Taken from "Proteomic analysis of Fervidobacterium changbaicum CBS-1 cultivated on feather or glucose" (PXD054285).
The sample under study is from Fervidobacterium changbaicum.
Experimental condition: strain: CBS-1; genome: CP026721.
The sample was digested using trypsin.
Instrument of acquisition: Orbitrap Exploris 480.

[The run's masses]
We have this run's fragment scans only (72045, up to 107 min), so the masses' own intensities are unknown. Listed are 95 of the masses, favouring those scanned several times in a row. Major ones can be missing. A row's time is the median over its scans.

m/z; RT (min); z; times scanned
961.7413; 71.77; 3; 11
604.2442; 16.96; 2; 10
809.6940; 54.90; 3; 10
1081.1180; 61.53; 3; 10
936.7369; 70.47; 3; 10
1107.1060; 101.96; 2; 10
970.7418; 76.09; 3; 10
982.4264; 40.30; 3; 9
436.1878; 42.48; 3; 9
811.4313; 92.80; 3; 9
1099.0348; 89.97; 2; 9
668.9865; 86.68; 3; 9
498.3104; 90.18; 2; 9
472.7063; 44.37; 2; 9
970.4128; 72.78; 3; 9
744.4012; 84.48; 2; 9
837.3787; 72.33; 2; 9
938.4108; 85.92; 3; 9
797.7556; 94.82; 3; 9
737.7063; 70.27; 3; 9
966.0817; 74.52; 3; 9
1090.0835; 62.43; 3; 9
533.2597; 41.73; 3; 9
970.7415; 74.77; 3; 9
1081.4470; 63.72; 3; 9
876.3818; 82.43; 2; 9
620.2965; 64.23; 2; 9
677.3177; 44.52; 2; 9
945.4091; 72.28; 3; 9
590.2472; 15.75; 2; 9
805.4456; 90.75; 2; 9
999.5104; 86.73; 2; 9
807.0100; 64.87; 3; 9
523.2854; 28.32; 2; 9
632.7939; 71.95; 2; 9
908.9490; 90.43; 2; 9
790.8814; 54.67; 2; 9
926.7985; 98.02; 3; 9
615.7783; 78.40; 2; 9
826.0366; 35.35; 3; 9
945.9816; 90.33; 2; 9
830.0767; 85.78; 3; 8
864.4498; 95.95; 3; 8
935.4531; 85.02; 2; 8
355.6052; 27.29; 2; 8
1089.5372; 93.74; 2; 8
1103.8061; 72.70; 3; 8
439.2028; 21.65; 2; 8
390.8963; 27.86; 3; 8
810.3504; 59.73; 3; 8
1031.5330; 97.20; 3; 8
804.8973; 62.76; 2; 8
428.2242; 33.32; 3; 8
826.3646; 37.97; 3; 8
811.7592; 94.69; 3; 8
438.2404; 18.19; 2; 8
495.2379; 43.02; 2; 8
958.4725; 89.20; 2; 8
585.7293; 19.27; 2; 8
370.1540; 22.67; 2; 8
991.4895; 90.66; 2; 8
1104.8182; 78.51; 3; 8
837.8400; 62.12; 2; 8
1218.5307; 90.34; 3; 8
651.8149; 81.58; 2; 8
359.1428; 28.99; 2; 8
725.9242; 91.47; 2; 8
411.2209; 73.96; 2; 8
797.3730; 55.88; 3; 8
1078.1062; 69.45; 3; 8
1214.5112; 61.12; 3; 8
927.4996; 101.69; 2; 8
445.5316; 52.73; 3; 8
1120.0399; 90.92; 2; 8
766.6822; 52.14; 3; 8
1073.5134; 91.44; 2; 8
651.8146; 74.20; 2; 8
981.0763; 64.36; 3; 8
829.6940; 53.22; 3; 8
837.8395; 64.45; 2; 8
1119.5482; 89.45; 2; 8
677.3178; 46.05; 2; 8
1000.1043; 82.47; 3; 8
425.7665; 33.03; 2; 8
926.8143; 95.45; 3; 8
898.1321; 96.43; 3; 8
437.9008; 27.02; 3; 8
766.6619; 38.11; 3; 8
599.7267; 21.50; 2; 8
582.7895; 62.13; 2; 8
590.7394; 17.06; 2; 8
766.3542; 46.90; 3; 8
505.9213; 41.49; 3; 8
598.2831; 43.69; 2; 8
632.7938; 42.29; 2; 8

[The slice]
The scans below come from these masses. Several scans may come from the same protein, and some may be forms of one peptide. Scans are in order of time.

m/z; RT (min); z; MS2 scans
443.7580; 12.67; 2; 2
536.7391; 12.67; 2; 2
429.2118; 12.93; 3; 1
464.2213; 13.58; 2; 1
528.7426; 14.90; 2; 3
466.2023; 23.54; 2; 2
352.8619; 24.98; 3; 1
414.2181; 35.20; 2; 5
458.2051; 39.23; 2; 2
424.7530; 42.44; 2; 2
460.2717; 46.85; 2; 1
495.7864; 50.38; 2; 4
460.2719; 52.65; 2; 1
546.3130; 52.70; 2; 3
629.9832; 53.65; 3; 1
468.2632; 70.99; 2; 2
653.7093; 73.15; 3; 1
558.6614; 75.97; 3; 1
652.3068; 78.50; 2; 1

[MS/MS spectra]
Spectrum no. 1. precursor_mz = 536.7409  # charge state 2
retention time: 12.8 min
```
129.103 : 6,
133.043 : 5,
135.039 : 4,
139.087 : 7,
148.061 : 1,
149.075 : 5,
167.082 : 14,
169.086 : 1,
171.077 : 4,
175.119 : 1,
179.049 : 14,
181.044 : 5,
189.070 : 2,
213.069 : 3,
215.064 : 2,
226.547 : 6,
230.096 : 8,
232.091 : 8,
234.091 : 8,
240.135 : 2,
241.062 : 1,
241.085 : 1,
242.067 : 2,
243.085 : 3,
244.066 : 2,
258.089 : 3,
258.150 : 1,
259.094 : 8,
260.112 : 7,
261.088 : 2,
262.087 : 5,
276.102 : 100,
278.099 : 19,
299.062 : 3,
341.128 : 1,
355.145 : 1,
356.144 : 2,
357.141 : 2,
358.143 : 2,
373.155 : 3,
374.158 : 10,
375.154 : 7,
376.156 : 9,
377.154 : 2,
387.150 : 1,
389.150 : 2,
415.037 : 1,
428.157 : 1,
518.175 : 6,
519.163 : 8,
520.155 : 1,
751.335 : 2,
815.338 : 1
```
Likeliest peptide: EKYNTDM[+15.9949]R (probable)
Explained peaks:
| m/z | ion |
|---|---|
| 175.119 | y1+ |
| 815.338 | y6+ |
| 258.150 | b2+ |
| 751.335 | b6+ |
| 240.135 | b2-H2O+ |

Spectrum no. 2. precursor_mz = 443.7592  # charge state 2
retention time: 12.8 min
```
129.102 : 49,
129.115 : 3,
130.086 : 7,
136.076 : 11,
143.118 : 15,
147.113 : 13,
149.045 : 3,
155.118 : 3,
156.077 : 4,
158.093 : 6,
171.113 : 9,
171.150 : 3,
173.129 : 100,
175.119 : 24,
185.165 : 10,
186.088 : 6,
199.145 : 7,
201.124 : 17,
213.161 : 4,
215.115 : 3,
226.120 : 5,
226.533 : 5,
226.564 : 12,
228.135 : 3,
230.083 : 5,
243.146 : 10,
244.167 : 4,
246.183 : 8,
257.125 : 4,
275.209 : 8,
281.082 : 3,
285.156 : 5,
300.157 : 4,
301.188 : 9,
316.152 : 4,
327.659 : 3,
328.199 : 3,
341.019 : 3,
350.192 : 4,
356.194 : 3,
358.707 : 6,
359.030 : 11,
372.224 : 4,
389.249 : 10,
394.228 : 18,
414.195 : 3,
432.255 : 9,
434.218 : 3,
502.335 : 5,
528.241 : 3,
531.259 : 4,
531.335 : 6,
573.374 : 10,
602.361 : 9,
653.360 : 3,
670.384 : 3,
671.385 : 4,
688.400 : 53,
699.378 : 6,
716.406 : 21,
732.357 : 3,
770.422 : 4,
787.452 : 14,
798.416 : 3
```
Likeliest peptide: VANAVKER (secure)
Explained peaks:
| m/z | ion |
|---|---|
| 175.119 | y1+ |
| 432.255 | y3+ |
| 602.361 | y5+ |
| 716.406 | y6+ |
| 358.707 | y6++ |
| 394.228 | y7++ |
| 171.113 | b2+ |
| 285.156 | b3+ |
| 356.194 | b4+ |
| 158.093 | y1-NH3+ |
| 699.378 | y6-NH3+ |
| 350.192 | y6-NH3++ |
| 770.422 | y7-NH3+ |
| 143.118 | a2+ |
| 328.199 | a4+ |
| 257.125 | internal ANA |
| 129.115 | immonium R |

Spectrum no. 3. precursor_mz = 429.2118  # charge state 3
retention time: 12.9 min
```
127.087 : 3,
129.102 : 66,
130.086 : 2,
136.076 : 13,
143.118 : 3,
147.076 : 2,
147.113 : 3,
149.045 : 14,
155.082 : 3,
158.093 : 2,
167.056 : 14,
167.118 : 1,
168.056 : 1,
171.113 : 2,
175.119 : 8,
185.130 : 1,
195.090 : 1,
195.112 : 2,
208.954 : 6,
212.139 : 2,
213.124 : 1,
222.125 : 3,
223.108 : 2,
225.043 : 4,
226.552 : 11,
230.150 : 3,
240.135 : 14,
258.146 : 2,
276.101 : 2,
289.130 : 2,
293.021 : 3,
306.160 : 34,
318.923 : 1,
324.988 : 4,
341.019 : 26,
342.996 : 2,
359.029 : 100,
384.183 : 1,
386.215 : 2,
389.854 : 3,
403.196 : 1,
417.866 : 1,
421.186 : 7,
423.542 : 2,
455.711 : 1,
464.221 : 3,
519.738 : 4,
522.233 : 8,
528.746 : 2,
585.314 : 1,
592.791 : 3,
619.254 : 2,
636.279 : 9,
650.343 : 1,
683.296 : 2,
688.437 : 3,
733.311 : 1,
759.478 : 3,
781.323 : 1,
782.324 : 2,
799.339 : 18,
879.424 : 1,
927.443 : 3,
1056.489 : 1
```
Likeliest peptide: TKEKYNTDMR (secure)
Explained peaks:
| m/z | ion |
|---|---|
| 175.119 | y1+ |
| 306.160 | y2+ |
| 421.186 | y3+ |
| 522.233 | y4+ |
| 636.279 | y5+ |
| 799.339 | y6+ |
| 927.443 | y7+ |
| 464.221 | y7++ |
| 1056.489 | y8+ |
| 528.746 | y8++ |
| 592.791 | y9++ |
| 230.150 | b2+ |
| 650.343 | b5+ |
| 158.093 | y1-NH3+ |
| 289.130 | y2-NH3+ |
| 619.254 | y5-NH3+ |
| 781.323 | y6-H2O+ |
| 782.324 | y6-NH3+ |
| 455.711 | y7-NH3++ |
| 519.738 | y8-H2O++ |
| 212.139 | b2-H2O+ |
| 213.124 | b2-NH3+ |
| 423.542 | prec-NH3+++ |
| 136.076 | immonium Y |

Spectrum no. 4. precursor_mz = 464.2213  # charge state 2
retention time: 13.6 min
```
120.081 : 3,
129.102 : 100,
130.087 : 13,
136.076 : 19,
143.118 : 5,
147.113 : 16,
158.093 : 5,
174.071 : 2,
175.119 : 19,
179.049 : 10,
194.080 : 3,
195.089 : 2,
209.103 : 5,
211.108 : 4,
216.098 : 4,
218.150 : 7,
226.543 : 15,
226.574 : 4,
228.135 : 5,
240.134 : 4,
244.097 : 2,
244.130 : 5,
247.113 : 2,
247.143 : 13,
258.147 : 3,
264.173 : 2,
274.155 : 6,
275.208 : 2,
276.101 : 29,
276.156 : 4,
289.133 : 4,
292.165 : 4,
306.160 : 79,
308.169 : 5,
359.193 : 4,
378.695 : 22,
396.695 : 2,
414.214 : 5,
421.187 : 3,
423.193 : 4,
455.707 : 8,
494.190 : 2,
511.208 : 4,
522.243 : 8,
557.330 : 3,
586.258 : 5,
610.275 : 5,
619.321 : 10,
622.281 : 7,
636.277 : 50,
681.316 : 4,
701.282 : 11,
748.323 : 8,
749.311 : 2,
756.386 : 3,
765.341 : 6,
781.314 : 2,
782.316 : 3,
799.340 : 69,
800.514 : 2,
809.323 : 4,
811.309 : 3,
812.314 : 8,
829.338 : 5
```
Against scan 3, this peptide measures about 358.19 Da lighter. Recurring here: scan 3's y1+, y2+, y3+, y5+ and y6+. Moved by the same mass: that scan's b5+ to 292.165 (b2+ here).
Likeliest peptide: KYNTDMR (secure)
Explained peaks:
| m/z | ion |
|---|---|
| 175.119 | y1+ |
| 306.160 | y2+ |
| 421.187 | y3+ |
| 636.277 | y5+ |
| 799.340 | y6+ |
| 292.165 | b2+ |
| 622.281 | b5+ |
| 158.093 | y1-NH3+ |
| 289.133 | y2-NH3+ |
| 782.316 | y6-NH3+ |
| 274.155 | b2-H2O+ |
| 264.173 | a2+ |
| 455.707 | prec-NH3++ |
| 216.098 | internal NT |
| 494.190 | internal YNTD |
| 136.076 | immonium Y |

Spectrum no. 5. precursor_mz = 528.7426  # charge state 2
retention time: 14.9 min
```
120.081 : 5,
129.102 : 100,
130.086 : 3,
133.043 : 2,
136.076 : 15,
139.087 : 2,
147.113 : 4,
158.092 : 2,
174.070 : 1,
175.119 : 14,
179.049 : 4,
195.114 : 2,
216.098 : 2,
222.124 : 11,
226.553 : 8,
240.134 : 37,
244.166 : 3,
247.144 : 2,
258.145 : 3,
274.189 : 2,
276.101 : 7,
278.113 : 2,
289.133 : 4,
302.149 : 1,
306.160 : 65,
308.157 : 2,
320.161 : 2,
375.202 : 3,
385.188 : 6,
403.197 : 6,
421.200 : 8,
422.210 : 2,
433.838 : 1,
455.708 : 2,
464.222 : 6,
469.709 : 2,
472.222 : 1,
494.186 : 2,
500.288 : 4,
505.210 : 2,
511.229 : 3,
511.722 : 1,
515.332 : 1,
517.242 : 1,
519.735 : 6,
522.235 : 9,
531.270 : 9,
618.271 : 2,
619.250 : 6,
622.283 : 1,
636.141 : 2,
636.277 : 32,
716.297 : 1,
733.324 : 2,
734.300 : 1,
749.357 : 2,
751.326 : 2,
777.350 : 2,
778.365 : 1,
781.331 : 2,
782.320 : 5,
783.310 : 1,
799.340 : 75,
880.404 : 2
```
Against scan 1, the neutral mass is about 16.00 Da lighter. The peaks in common include scan 1's b2+, b6+ and y1+. Shifted by that mass: scan 1's y6+ to 799.340.
Likeliest peptide: EKYNTDMR (secure)
Explained peaks:
| m/z | ion |
|---|---|
| 175.119 | y1+ |
| 306.160 | y2+ |
| 522.235 | y4+ |
| 636.277 | y5+ |
| 799.340 | y6+ |
| 464.222 | y7++ |
| 258.145 | b2+ |
| 751.326 | b6+ |
| 158.092 | y1-NH3+ |
| 289.133 | y2-NH3+ |
| 505.210 | y4-NH3+ |
| 618.271 | y5-H2O+ |
| 619.250 | y5-NH3+ |
| 781.331 | y6-H2O+ |
| 782.320 | y6-NH3+ |
| 455.708 | y7-NH3++ |
| 240.134 | b2-H2O+ |
| 403.197 | b3-H2O+ |
| 517.242 | b4-H2O+ |
| 734.300 | b6-NH3+ |
| 519.735 | prec-H2O++ |
| 216.098 | internal NT |
| 278.113 | internal YN |
| 494.186 | internal YNTD |
| 136.076 | immonium Y |

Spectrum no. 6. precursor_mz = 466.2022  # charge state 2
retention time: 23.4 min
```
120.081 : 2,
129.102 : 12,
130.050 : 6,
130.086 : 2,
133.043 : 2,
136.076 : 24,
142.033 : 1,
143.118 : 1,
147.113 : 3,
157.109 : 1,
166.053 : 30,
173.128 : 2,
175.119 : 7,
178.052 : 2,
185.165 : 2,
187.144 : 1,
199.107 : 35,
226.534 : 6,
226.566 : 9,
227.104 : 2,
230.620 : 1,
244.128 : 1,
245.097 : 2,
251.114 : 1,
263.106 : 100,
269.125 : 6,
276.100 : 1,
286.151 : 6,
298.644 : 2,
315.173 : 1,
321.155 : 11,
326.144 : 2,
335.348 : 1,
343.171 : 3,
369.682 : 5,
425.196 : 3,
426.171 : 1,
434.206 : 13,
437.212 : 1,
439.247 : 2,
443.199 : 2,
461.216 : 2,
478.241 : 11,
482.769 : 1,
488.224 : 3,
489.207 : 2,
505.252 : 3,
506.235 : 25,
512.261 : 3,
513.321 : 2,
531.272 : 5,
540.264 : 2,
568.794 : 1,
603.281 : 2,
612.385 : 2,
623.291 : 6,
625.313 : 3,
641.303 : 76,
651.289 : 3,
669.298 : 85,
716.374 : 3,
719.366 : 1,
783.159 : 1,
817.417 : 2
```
Likeliest peptide: ERGYYPM[+15.9949] (secure)
Explained peaks:
| m/z | ion |
|---|---|
| 166.053 | y1+ |
| 263.106 | y2+ |
| 426.171 | y3+ |
| 286.151 | b2+ |
| 343.171 | b3+ |
| 506.235 | b4+ |
| 669.298 | b5+ |
| 199.107 | y2-CH4SO+ |
| 245.097 | y2-H2O+ |
| 269.125 | b2-NH3+ |
| 326.144 | b3-NH3+ |
| 488.224 | b4-H2O+ |
| 489.207 | b4-NH3+ |
| 651.289 | b5-H2O+ |
| 315.173 | a3+ |
| 478.241 | a4+ |
| 641.303 | a5+ |
| 434.206 | prec-CH4SO++ |
| 136.076 | immonium Y |

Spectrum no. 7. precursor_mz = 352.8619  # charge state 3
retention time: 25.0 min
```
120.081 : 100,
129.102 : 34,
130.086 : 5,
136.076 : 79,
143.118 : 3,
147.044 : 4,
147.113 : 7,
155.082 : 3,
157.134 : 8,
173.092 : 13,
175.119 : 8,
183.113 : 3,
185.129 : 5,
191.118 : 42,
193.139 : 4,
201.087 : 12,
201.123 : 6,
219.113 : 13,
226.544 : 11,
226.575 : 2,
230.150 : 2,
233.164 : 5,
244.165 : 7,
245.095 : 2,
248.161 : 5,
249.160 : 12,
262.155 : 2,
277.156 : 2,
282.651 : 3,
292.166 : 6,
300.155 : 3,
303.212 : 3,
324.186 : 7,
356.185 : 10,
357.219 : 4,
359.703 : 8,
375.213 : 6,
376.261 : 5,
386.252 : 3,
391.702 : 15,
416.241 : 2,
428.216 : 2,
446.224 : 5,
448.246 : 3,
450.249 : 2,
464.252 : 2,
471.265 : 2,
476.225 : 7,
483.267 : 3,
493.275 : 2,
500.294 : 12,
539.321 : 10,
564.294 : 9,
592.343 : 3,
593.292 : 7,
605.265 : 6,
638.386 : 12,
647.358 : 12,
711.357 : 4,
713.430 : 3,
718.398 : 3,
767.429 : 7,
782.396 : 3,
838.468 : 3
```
Likeliest peptide: AFAEVYKTK (secure)
Explained peaks:
| m/z | ion |
|---|---|
| 147.113 | y1+ |
| 248.161 | y2+ |
| 376.261 | y3+ |
| 539.321 | y4+ |
| 638.386 | y5+ |
| 767.429 | y6+ |
| 838.468 | y7+ |
| 493.275 | y8++ |
| 219.113 | b2+ |
| 129.102 | y1-H2O+ |
| 130.086 | y1-NH3+ |
| 230.150 | y2-H2O+ |
| 375.213 | y6-H2O++ |
| 191.118 | a2+ |
| 262.155 | a3+ |
| 173.092 | internal AE-CO |
| 201.087 | internal AE |
| 292.166 | internal YK |
| 300.155 | internal AEV |
| 120.081 | immonium F |
| 136.076 | immonium Y |

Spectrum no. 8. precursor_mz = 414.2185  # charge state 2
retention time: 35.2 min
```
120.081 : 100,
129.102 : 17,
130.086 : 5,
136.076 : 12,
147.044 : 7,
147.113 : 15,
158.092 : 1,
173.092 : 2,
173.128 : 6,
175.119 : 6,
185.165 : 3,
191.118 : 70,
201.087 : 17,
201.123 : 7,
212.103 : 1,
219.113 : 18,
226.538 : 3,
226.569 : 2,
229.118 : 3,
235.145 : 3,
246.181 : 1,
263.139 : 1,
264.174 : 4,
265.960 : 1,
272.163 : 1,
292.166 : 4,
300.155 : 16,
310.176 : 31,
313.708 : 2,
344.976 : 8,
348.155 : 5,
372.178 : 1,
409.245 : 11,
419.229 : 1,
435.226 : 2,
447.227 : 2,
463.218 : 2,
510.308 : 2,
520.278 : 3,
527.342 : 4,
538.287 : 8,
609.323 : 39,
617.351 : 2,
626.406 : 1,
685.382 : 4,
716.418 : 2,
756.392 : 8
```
Against scan 7, the neutral mass is about 229.14 Da lighter. Recurring here: scan 7's b2+ and y1+. Shifted by that mass: scan 7's y4+ to 310.176 (y2+ here), y5+ to 409.245 (y3+ here), y6+ to 538.287 (y4+ here), y7+ to 609.323 (y5+ here).
Likeliest peptide: AFAEVYK (secure)
Explained peaks:
| m/z | ion |
|---|---|
| 147.113 | y1+ |
| 310.176 | y2+ |
| 409.245 | y3+ |
| 538.287 | y4+ |
| 609.323 | y5+ |
| 756.392 | y6+ |
| 219.113 | b2+ |
| 129.102 | y1-H2O+ |
| 130.086 | y1-NH3+ |
| 292.166 | y2-H2O+ |
| 520.278 | y4-H2O+ |
| 191.118 | a2+ |
| 173.092 | internal AE-CO |
| 201.087 | internal AE |
| 201.123 | internal EV-CO |
| 229.118 | internal EV |
| 235.145 | internal VY-CO |
| 263.139 | internal VY |
| 300.155 | internal AEV |
| 348.155 | internal FAE |
| 447.227 | internal FAEV |
| 463.218 | internal AEVY |
| 120.081 | immonium F |
| 136.076 | immonium Y |

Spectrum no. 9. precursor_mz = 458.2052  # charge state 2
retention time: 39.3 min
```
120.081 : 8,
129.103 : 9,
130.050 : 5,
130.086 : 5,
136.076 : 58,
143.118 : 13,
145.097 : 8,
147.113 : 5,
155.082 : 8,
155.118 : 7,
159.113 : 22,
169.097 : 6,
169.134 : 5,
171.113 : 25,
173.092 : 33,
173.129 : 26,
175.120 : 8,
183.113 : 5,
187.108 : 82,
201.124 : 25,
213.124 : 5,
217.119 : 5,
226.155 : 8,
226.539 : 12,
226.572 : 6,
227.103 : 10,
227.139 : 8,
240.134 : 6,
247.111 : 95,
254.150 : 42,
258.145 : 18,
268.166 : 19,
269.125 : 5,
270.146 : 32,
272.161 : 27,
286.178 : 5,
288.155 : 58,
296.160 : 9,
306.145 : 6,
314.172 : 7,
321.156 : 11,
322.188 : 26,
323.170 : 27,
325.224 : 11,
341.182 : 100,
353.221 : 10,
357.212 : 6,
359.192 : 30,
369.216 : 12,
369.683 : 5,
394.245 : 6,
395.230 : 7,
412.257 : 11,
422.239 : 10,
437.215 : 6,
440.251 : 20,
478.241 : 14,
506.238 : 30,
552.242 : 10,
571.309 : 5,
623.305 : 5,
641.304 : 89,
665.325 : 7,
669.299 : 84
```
Compared with scan 6, the neutral mass is about 15.99 Da lighter. The peaks in common include scan 6's b4+ and b5+. Moved by the same mass: that scan's y2+ to 247.111.
Likeliest peptide: ERGYYPM (uncertain)
Explained peaks:
| m/z | ion |
|---|---|
| 247.111 | y2+ |
| 506.238 | b4+ |
| 669.299 | b5+ |
| 269.125 | b2-NH3+ |
| 478.241 | a4+ |
| 641.304 | a5+ |
| 136.076 | immonium Y |

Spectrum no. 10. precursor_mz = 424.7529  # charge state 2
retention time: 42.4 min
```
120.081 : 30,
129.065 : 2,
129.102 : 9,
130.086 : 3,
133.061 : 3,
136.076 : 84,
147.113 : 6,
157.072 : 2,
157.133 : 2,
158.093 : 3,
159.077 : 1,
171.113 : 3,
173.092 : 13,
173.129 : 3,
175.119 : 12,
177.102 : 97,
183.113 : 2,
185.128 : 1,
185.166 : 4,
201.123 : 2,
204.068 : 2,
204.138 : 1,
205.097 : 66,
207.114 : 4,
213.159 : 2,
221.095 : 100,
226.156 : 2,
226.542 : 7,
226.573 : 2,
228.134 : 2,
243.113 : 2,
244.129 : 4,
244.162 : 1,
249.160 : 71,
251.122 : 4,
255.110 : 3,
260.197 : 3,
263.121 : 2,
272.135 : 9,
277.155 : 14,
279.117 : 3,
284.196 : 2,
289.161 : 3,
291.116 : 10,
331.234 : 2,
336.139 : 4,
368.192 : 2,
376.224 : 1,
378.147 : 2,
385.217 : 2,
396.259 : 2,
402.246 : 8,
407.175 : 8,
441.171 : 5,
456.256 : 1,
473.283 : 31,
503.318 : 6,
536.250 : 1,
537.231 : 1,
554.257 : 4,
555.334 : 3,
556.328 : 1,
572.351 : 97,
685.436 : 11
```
Likeliest peptide: YIVAINR (secure)
Explained peaks:
| m/z | ion |
|---|---|
| 175.119 | y1+ |
| 289.161 | y2+ |
| 402.246 | y3+ |
| 473.283 | y4+ |
| 572.351 | y5+ |
| 685.436 | y6+ |
| 277.155 | b2+ |
| 376.224 | b3+ |
| 158.093 | y1-NH3+ |
| 272.135 | y2-NH3+ |
| 385.217 | y3-NH3+ |
| 456.256 | y4-NH3+ |
| 249.160 | a2+ |
| 157.133 | internal AI-CO |
| 171.113 | internal VA |
| 185.128 | internal AI |
| 185.166 | internal IV-CO |
| 213.159 | internal IV |
| 228.134 | internal IN |
| 284.196 | internal IVA |
| 136.076 | immonium Y |

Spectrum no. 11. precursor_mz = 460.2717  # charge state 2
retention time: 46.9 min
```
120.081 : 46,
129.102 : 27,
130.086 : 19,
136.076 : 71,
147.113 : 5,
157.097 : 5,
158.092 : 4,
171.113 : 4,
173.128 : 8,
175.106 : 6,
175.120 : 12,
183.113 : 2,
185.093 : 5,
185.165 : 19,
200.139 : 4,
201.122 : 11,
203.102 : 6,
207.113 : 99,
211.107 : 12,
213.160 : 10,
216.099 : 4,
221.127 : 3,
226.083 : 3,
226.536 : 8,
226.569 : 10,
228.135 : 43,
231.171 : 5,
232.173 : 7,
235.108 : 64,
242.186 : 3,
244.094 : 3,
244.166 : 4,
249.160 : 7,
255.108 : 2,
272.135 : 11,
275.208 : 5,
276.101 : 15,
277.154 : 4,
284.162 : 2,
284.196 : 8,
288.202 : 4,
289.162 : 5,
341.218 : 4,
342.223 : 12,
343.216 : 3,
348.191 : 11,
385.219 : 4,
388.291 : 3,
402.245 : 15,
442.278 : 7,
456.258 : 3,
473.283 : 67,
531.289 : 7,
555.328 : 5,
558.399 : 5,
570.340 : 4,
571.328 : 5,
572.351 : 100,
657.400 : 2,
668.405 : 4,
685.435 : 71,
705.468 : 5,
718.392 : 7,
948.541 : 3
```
Against scan 10, the neutral mass is about 71.04 Da heavier. Shared peaks include scan 10's y1+, y2+, y3+, y4+, y5+ and y6+. Shifted by that mass: that scan's b2+ to 348.191 (b3+ here).
Likeliest peptide: AYIVAINR (secure)
Explained peaks:
| m/z | ion |
|---|---|
| 175.120 | y1+ |
| 289.162 | y2+ |
| 402.245 | y3+ |
| 473.283 | y4+ |
| 572.351 | y5+ |
| 685.435 | y6+ |
| 235.108 | b2+ |
| 348.191 | b3+ |
| 158.092 | y1-NH3+ |
| 272.135 | y2-NH3+ |
| 385.219 | y3-NH3+ |
| 456.258 | y4-NH3+ |
| 555.328 | y5-NH3+ |
| 668.405 | y6-NH3+ |
| 207.113 | a2+ |
| 171.113 | internal VA |
| 185.165 | internal IV-CO |
| 200.139 | internal IN-CO |
| 213.160 | internal IV |
| 228.135 | internal IN |
| 249.160 | internal YI-CO |
| 277.154 | internal YI |
| 284.196 | internal IVA |
| 136.076 | immonium Y |

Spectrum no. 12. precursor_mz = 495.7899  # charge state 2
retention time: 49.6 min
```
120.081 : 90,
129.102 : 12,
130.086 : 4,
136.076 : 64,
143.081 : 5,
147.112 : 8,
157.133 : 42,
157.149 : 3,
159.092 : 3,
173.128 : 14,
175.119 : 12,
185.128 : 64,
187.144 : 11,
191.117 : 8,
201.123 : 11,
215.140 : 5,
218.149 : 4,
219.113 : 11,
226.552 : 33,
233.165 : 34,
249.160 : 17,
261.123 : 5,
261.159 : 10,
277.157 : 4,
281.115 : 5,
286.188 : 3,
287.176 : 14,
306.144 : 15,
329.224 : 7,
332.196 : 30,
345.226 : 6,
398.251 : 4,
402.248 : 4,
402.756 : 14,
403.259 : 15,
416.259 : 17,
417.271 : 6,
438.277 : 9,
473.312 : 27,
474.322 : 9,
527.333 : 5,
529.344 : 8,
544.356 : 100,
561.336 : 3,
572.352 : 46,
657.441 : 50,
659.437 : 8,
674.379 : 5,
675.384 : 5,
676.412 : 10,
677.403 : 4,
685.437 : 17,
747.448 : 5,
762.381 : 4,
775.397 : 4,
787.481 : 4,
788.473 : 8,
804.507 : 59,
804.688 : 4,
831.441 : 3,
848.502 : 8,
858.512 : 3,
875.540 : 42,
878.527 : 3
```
Compared with scan 11, the neutral mass is about 71.04 Da heavier. The peaks in common include that scan's y1+, y3+, y5+ and y6+. Shifted by that mass: that scan's b2+ to 306.144 (b3+ here).
Likeliest peptide: AAYIVAINR (favoured)
Explained peaks:
| m/z | ion |
|---|---|
| 175.119 | y1+ |
| 402.248 | y3+ |
| 572.352 | y5+ |
| 685.437 | y6+ |
| 848.502 | y7+ |
| 143.081 | b2+ |
| 306.144 | b3+ |
| 136.076 | immonium Y |

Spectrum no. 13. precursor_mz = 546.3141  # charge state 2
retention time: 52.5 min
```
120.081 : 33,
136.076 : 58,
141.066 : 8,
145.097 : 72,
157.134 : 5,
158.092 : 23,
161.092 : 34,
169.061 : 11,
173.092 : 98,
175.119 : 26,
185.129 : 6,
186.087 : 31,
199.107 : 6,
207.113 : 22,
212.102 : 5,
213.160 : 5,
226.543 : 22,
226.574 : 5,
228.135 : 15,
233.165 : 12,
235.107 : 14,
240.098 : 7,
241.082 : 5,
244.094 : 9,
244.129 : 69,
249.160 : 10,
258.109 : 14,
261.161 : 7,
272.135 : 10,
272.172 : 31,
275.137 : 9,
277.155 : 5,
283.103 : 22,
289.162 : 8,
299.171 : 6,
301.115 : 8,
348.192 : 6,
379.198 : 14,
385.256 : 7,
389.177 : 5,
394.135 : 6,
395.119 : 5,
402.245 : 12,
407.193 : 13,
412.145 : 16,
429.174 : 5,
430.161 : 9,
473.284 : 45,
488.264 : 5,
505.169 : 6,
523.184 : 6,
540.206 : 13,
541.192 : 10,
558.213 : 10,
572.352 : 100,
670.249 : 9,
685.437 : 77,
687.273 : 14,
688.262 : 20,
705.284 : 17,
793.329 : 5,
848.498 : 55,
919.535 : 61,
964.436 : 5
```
Against scan 11, this peptide measures about 172.08 Da heavier. Shared peaks include scan 11's y1+, y2+, y3+, y4+, y5+ and y6+. Shifted by that mass: that scan's b2+ to 407.193 (b4+ here).
Likeliest peptide: TAAYIVAINR (secure)
Explained peaks:
| m/z | ion |
|---|---|
| 175.119 | y1+ |
| 289.162 | y2+ |
| 402.245 | y3+ |
| 473.284 | y4+ |
| 572.352 | y5+ |
| 685.437 | y6+ |
| 848.498 | y7+ |
| 919.535 | y8+ |
| 173.092 | b2+ |
| 244.129 | b3+ |
| 407.193 | b4+ |
| 158.092 | y1-NH3+ |
| 272.135 | y2-NH3+ |
| 145.097 | a2+ |
| 379.198 | a4+ |
| 157.134 | internal AI-CO |
| 185.129 | internal AI |
| 207.113 | internal AY-CO |
| 213.160 | internal IV |
| 228.135 | internal IN |
| 235.107 | internal AY |
| 249.160 | internal YI-CO |
| 277.155 | internal YI |
| 299.171 | internal AIN |
| 348.192 | internal AYI |
| 136.076 | immonium Y |

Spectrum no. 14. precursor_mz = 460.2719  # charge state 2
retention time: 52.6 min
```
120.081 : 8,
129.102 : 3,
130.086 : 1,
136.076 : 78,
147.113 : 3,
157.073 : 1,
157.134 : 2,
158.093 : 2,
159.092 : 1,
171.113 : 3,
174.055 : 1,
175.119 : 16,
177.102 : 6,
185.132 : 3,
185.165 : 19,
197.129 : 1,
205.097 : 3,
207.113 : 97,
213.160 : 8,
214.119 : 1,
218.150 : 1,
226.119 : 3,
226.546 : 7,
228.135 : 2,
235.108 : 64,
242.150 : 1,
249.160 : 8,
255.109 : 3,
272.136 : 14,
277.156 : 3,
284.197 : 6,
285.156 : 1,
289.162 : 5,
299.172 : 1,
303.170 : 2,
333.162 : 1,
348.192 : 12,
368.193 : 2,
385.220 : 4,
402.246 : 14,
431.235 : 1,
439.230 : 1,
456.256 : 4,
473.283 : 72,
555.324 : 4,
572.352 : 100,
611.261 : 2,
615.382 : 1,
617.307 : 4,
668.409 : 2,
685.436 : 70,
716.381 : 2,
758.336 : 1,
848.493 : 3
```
Same precursor as scan 11, but 6 min later. Recurring here: that scan's b2+, b3+, y1+, y2+, y3+, y4+, y5+ and y6+.
Likeliest peptide: AYIVAINR (secure)
Explained peaks:
| m/z | ion |
|---|---|
| 175.119 | y1+ |
| 289.162 | y2+ |
| 402.246 | y3+ |
| 473.283 | y4+ |
| 572.352 | y5+ |
| 685.436 | y6+ |
| 848.493 | y7+ |
| 235.108 | b2+ |
| 348.192 | b3+ |
| 158.093 | y1-NH3+ |
| 272.136 | y2-NH3+ |
| 385.220 | y3-NH3+ |
| 456.256 | y4-NH3+ |
| 555.324 | y5-NH3+ |
| 668.409 | y6-NH3+ |
| 207.113 | a2+ |
| 171.113 | internal VA |
| 185.165 | internal IV-CO |
| 213.160 | internal IV |
| 228.135 | internal IN |
| 249.160 | internal YI-CO |
| 277.156 | internal YI |
| 284.197 | internal IVA |
| 299.172 | internal AIN |
| 136.076 | immonium Y |

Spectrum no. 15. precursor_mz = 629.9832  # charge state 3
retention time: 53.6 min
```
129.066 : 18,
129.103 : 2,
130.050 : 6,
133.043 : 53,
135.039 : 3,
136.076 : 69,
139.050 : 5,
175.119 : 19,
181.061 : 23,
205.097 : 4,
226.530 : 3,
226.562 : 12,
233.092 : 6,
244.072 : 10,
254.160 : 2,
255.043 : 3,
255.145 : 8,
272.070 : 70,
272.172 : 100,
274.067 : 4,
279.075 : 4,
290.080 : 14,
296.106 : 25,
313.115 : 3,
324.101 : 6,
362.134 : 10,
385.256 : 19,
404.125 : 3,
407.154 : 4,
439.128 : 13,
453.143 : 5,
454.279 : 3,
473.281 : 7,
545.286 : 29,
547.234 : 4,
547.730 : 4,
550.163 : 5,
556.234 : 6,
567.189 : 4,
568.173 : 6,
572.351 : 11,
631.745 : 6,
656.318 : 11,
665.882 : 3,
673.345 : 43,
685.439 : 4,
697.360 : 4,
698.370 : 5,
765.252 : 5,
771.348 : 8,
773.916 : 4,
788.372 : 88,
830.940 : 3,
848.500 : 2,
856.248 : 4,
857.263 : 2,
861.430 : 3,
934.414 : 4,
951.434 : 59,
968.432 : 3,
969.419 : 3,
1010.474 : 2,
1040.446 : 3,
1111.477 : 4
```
Against scan 13, this peptide measures about 796.31 Da heavier. Recurring here: that scan's y1+, y4+, y5+, y6+ and y7+. Moved by the same mass: scan 13's b2+ to 969.419 (b8+ here), b3+ to 1040.446 (b9+ here).
Likeliest peptide: YNTDM[+15.9949]RTAAYIVAINR (probable)
Explained peaks:
| m/z | ion |
|---|---|
| 175.119 | y1+ |
| 473.281 | y4+ |
| 572.351 | y5+ |
| 685.439 | y6+ |
| 848.500 | y7+ |
| 969.419 | b8+ |
| 1040.446 | b9+ |
| 362.134 | b3-NH3+ |
| 136.076 | immonium Y |

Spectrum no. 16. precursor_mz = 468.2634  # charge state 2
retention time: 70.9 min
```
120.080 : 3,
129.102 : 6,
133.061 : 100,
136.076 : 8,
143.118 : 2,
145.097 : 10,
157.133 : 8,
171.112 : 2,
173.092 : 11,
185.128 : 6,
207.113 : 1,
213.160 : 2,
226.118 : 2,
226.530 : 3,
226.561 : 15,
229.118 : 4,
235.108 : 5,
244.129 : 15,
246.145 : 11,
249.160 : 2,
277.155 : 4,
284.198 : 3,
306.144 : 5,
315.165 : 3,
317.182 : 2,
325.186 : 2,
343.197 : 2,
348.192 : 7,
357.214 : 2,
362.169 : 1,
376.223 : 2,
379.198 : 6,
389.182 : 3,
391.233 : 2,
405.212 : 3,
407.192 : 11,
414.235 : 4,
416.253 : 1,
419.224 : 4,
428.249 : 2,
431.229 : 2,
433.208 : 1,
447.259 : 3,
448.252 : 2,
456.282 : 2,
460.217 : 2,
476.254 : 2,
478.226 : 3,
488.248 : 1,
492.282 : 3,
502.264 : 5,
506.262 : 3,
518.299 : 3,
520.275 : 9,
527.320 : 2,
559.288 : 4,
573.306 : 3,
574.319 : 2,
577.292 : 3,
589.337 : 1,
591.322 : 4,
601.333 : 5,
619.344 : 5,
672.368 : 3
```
Against scan 13, the neutral mass is about 156.10 Da lighter. The peaks in common include scan 13's b2+, b3+ and b4+. Shifted by that mass: that scan's y2+ to 133.061 (y1+ here), y3+ to 246.145 (y2+ here), y4+ to 317.182 (y3+ here), y5+ to 416.253 (y4+ here).
Likeliest peptide: TAAYIVAIN (secure)
Explained peaks:
| m/z | ion |
|---|---|
| 133.061 | y1+ |
| 246.145 | y2+ |
| 317.182 | y3+ |
| 416.253 | y4+ |
| 173.092 | b2+ |
| 244.129 | b3+ |
| 407.192 | b4+ |
| 520.275 | b5+ |
| 619.344 | b6+ |
| 229.118 | y2-NH3+ |
| 226.118 | b3-H2O+ |
| 389.182 | b4-H2O+ |
| 502.264 | b5-H2O+ |
| 601.333 | b6-H2O+ |
| 672.368 | b7-H2O+ |
| 145.097 | a2+ |
| 379.198 | a4+ |
| 492.282 | a5+ |
| 143.118 | internal VA-CO |
| 157.133 | internal AI-CO |
| 171.112 | internal VA |
| 185.128 | internal AI |
| 207.113 | internal AY-CO |
| 213.160 | internal IV |
| 235.108 | internal AY |
| 249.160 | internal YI-CO |
| 277.155 | internal YI |
| 284.198 | internal IVA |
| 306.144 | internal AAY |
| 348.192 | internal AYI |
| 376.223 | internal YIV |
| 447.259 | internal AYIV |
| 136.076 | immonium Y |

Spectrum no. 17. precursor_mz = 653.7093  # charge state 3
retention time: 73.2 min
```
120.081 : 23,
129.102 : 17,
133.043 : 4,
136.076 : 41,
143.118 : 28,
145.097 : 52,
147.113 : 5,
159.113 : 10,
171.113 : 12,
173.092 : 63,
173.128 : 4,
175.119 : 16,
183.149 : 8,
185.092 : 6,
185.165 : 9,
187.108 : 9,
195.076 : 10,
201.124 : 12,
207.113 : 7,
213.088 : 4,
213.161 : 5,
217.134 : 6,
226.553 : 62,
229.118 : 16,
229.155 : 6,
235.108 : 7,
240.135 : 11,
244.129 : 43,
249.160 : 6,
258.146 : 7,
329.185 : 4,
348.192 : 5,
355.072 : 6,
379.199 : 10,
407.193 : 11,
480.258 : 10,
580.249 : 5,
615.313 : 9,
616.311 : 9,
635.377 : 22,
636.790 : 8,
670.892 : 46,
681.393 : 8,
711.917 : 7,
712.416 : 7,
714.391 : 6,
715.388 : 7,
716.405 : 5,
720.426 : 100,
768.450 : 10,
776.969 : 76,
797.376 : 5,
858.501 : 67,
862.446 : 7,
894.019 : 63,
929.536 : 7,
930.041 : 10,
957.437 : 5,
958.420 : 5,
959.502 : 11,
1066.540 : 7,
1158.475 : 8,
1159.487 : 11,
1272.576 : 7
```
Against scan 13, the neutral mass is about 867.49 Da heavier. Shared peaks include that scan's b2+, b3+, b4+ and y1+.
Likeliest peptide: TAAYIVAINRVANAVKER (secure)
Explained peaks:
| m/z | ion |
|---|---|
| 175.119 | y1+ |
| 716.405 | y6+ |
| 635.377 | y11++ |
| 670.892 | y12++ |
| 720.426 | y13++ |
| 776.969 | y14++ |
| 858.501 | y15++ |
| 894.019 | y16++ |
| 929.536 | y17++ |
| 173.092 | b2+ |
| 244.129 | b3+ |
| 407.193 | b4+ |
| 711.917 | y13-NH3++ |
| 768.450 | y14-NH3++ |
| 145.097 | a2+ |
| 379.199 | a4+ |
| 143.118 | internal VA-CO |
| 171.113 | internal VA |
| 185.165 | internal IV-CO |
| 207.113 | internal AY-CO |
| 213.161 | internal IV |
| 235.108 | internal AY |
| 240.135 | internal KE-H2O |
| 258.146 | internal KE |
| 348.192 | internal AYI |
| 136.076 | immonium Y |
| 712.416 | y13-NH3++ iso1 |
| 930.041 | y17++ iso1 |

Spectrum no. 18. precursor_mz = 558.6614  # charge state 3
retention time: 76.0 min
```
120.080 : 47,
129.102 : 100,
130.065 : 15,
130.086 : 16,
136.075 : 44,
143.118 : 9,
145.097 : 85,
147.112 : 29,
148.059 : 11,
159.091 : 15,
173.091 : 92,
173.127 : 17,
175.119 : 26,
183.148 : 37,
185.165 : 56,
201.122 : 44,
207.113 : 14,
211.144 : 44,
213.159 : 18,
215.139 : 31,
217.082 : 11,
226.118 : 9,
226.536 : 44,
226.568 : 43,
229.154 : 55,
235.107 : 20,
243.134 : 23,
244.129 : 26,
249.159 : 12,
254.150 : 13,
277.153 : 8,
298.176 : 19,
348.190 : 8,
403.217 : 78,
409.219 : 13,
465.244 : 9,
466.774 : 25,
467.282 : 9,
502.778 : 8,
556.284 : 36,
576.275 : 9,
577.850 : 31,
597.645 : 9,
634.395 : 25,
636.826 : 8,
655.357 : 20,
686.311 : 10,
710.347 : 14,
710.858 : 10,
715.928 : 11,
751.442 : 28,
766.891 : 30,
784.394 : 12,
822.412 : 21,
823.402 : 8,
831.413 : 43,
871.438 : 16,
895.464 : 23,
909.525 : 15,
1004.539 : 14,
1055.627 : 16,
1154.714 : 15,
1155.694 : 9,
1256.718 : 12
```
Relative to scan 17, this peptide measures about 285.14 Da lighter. The peaks in common include that scan's b2+ and b3+. Moved by the same mass, divided by the ion's charge: scan 17's y13++ to 577.850 (y11++ here), y14++ to 634.395 (y12++ here), y15++ to 715.928 (y13++ here), y16++ to 751.442 (y14++ here).
Likeliest peptide: TAAYIVAINRVANAVK (probable)
Explained peaks:
| m/z | ion |
|---|---|
| 147.112 | y1+ |
| 1055.627 | y10+ |
| 577.850 | y11++ |
| 634.395 | y12++ |
| 715.928 | y13++ |
| 751.442 | y14++ |
| 173.091 | b2+ |
| 244.129 | b3+ |
| 129.102 | y1-H2O+ |
| 130.086 | y1-NH3+ |
| 229.154 | y2-NH3+ |
| 226.118 | b3-H2O+ |
| 145.097 | a2+ |
| 348.190 | internal AYI |
| 136.075 | immonium Y |
Further peaks fit a co-eluting peptide: NKFGEVESEVFSFR [z=3] - y1+ 175.119, y3+ 409.219, y4+ 556.284, b5+ 576.275, y5+ 655.357, y6+ 784.394

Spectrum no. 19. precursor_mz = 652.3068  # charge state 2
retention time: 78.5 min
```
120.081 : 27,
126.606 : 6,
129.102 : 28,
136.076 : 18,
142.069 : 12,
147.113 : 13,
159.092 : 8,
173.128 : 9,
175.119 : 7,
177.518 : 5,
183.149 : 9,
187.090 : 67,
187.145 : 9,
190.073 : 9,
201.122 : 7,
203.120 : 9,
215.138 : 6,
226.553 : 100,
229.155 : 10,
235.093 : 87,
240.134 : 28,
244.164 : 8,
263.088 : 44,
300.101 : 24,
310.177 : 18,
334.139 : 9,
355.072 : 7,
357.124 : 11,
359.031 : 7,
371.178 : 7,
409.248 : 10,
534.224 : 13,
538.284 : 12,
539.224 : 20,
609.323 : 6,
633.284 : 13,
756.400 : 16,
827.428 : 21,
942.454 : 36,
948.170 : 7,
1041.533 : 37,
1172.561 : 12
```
Against scan 8, the neutral mass is about 476.18 Da heavier. Recurring here: that scan's y1+, y2+, y3+, y4+, y5+ and y6+.
Likeliest peptide: MMVN[+0.9840]AFAEVYK (secure)
Explained peaks:
| m/z | ion |
|---|---|
| 147.113 | y1+ |
| 310.177 | y2+ |
| 409.248 | y3+ |
| 538.284 | y4+ |
| 609.323 | y5+ |
| 756.400 | y6+ |
| 827.428 | y7+ |
| 942.454 | y8+ |
| 1041.533 | y9+ |
| 1172.561 | y10+ |
| 263.088 | b2+ |
| 129.102 | y1-H2O+ |
| 235.093 | a2+ |
| 334.139 | internal N[+0.9840]AF |
| 120.081 | immonium F |
| 136.076 | immonium Y |

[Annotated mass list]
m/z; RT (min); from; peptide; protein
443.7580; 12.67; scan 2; VANAVKER; Glutamate dehydrogenase (A0ABX5QRC7)
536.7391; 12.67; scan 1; EKYNTDM[+15.9949]R; Glutamate dehydrogenase (A0ABX5QRC7)
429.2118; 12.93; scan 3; TKEKYNTDMR; Glutamate dehydrogenase (A0ABX5QRC7)
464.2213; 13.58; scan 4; KYNTDMR; Glutamate dehydrogenase (A0ABX5QRC7)
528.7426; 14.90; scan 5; EKYNTDMR; Glutamate dehydrogenase (A0ABX5QRC7)
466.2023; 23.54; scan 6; ERGYYPM[+15.9949]; Glutamate dehydrogenase (A0ABX5QRC7)
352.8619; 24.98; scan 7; AFAEVYKTK; Glutamate dehydrogenase (A0ABX5QRC7)
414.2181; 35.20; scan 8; AFAEVYK; Glutamate dehydrogenase (A0ABX5QRC7)
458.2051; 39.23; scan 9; ERGYYPM (uncertain); Glutamate dehydrogenase (A0ABX5QRC7), if the peptide is right
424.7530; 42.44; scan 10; YIVAINR; Glutamate dehydrogenase (A0ABX5QRC7)
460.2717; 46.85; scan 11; AYIVAINR; Glutamate dehydrogenase (A0ABX5QRC7)
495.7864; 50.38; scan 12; AAYIVAINR (uncertain); Glutamate dehydrogenase (A0ABX5QRC7), if the peptide is right
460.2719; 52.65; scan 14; AYIVAINR; Glutamate dehydrogenase (A0ABX5QRC7)
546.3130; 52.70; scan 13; TAAYIVAINR; Glutamate dehydrogenase (A0ABX5QRC7)
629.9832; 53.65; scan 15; YNTDM[+15.9949]RTAAYIVAINR; Glutamate dehydrogenase (A0ABX5QRC7)
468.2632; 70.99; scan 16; TAAYIVAIN; Glutamate dehydrogenase (A0ABX5QRC7)
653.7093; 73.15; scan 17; TAAYIVAINRVANAVKER; Glutamate dehydrogenase (A0ABX5QRC7)
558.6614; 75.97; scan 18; TAAYIVAINRVANAVK; Glutamate dehydrogenase (A0ABX5QRC7)
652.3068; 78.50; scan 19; MMVN[+0.9840]AFAEVYK; Glutamate dehydrogenase (A0ABX5QRC7)

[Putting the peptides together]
- Scans 1, 2, 3, 4, 5, 6, 7, 8, 10, 11, 13, 14, 15, 16, 17, 18 and 19: 15 peptides of Glutamate dehydrogenase (CBS1_04315, A0ABX5QRC7). These scans cover residues 384-427 of its 427 residues. Scans 9 and 12 may belong here too.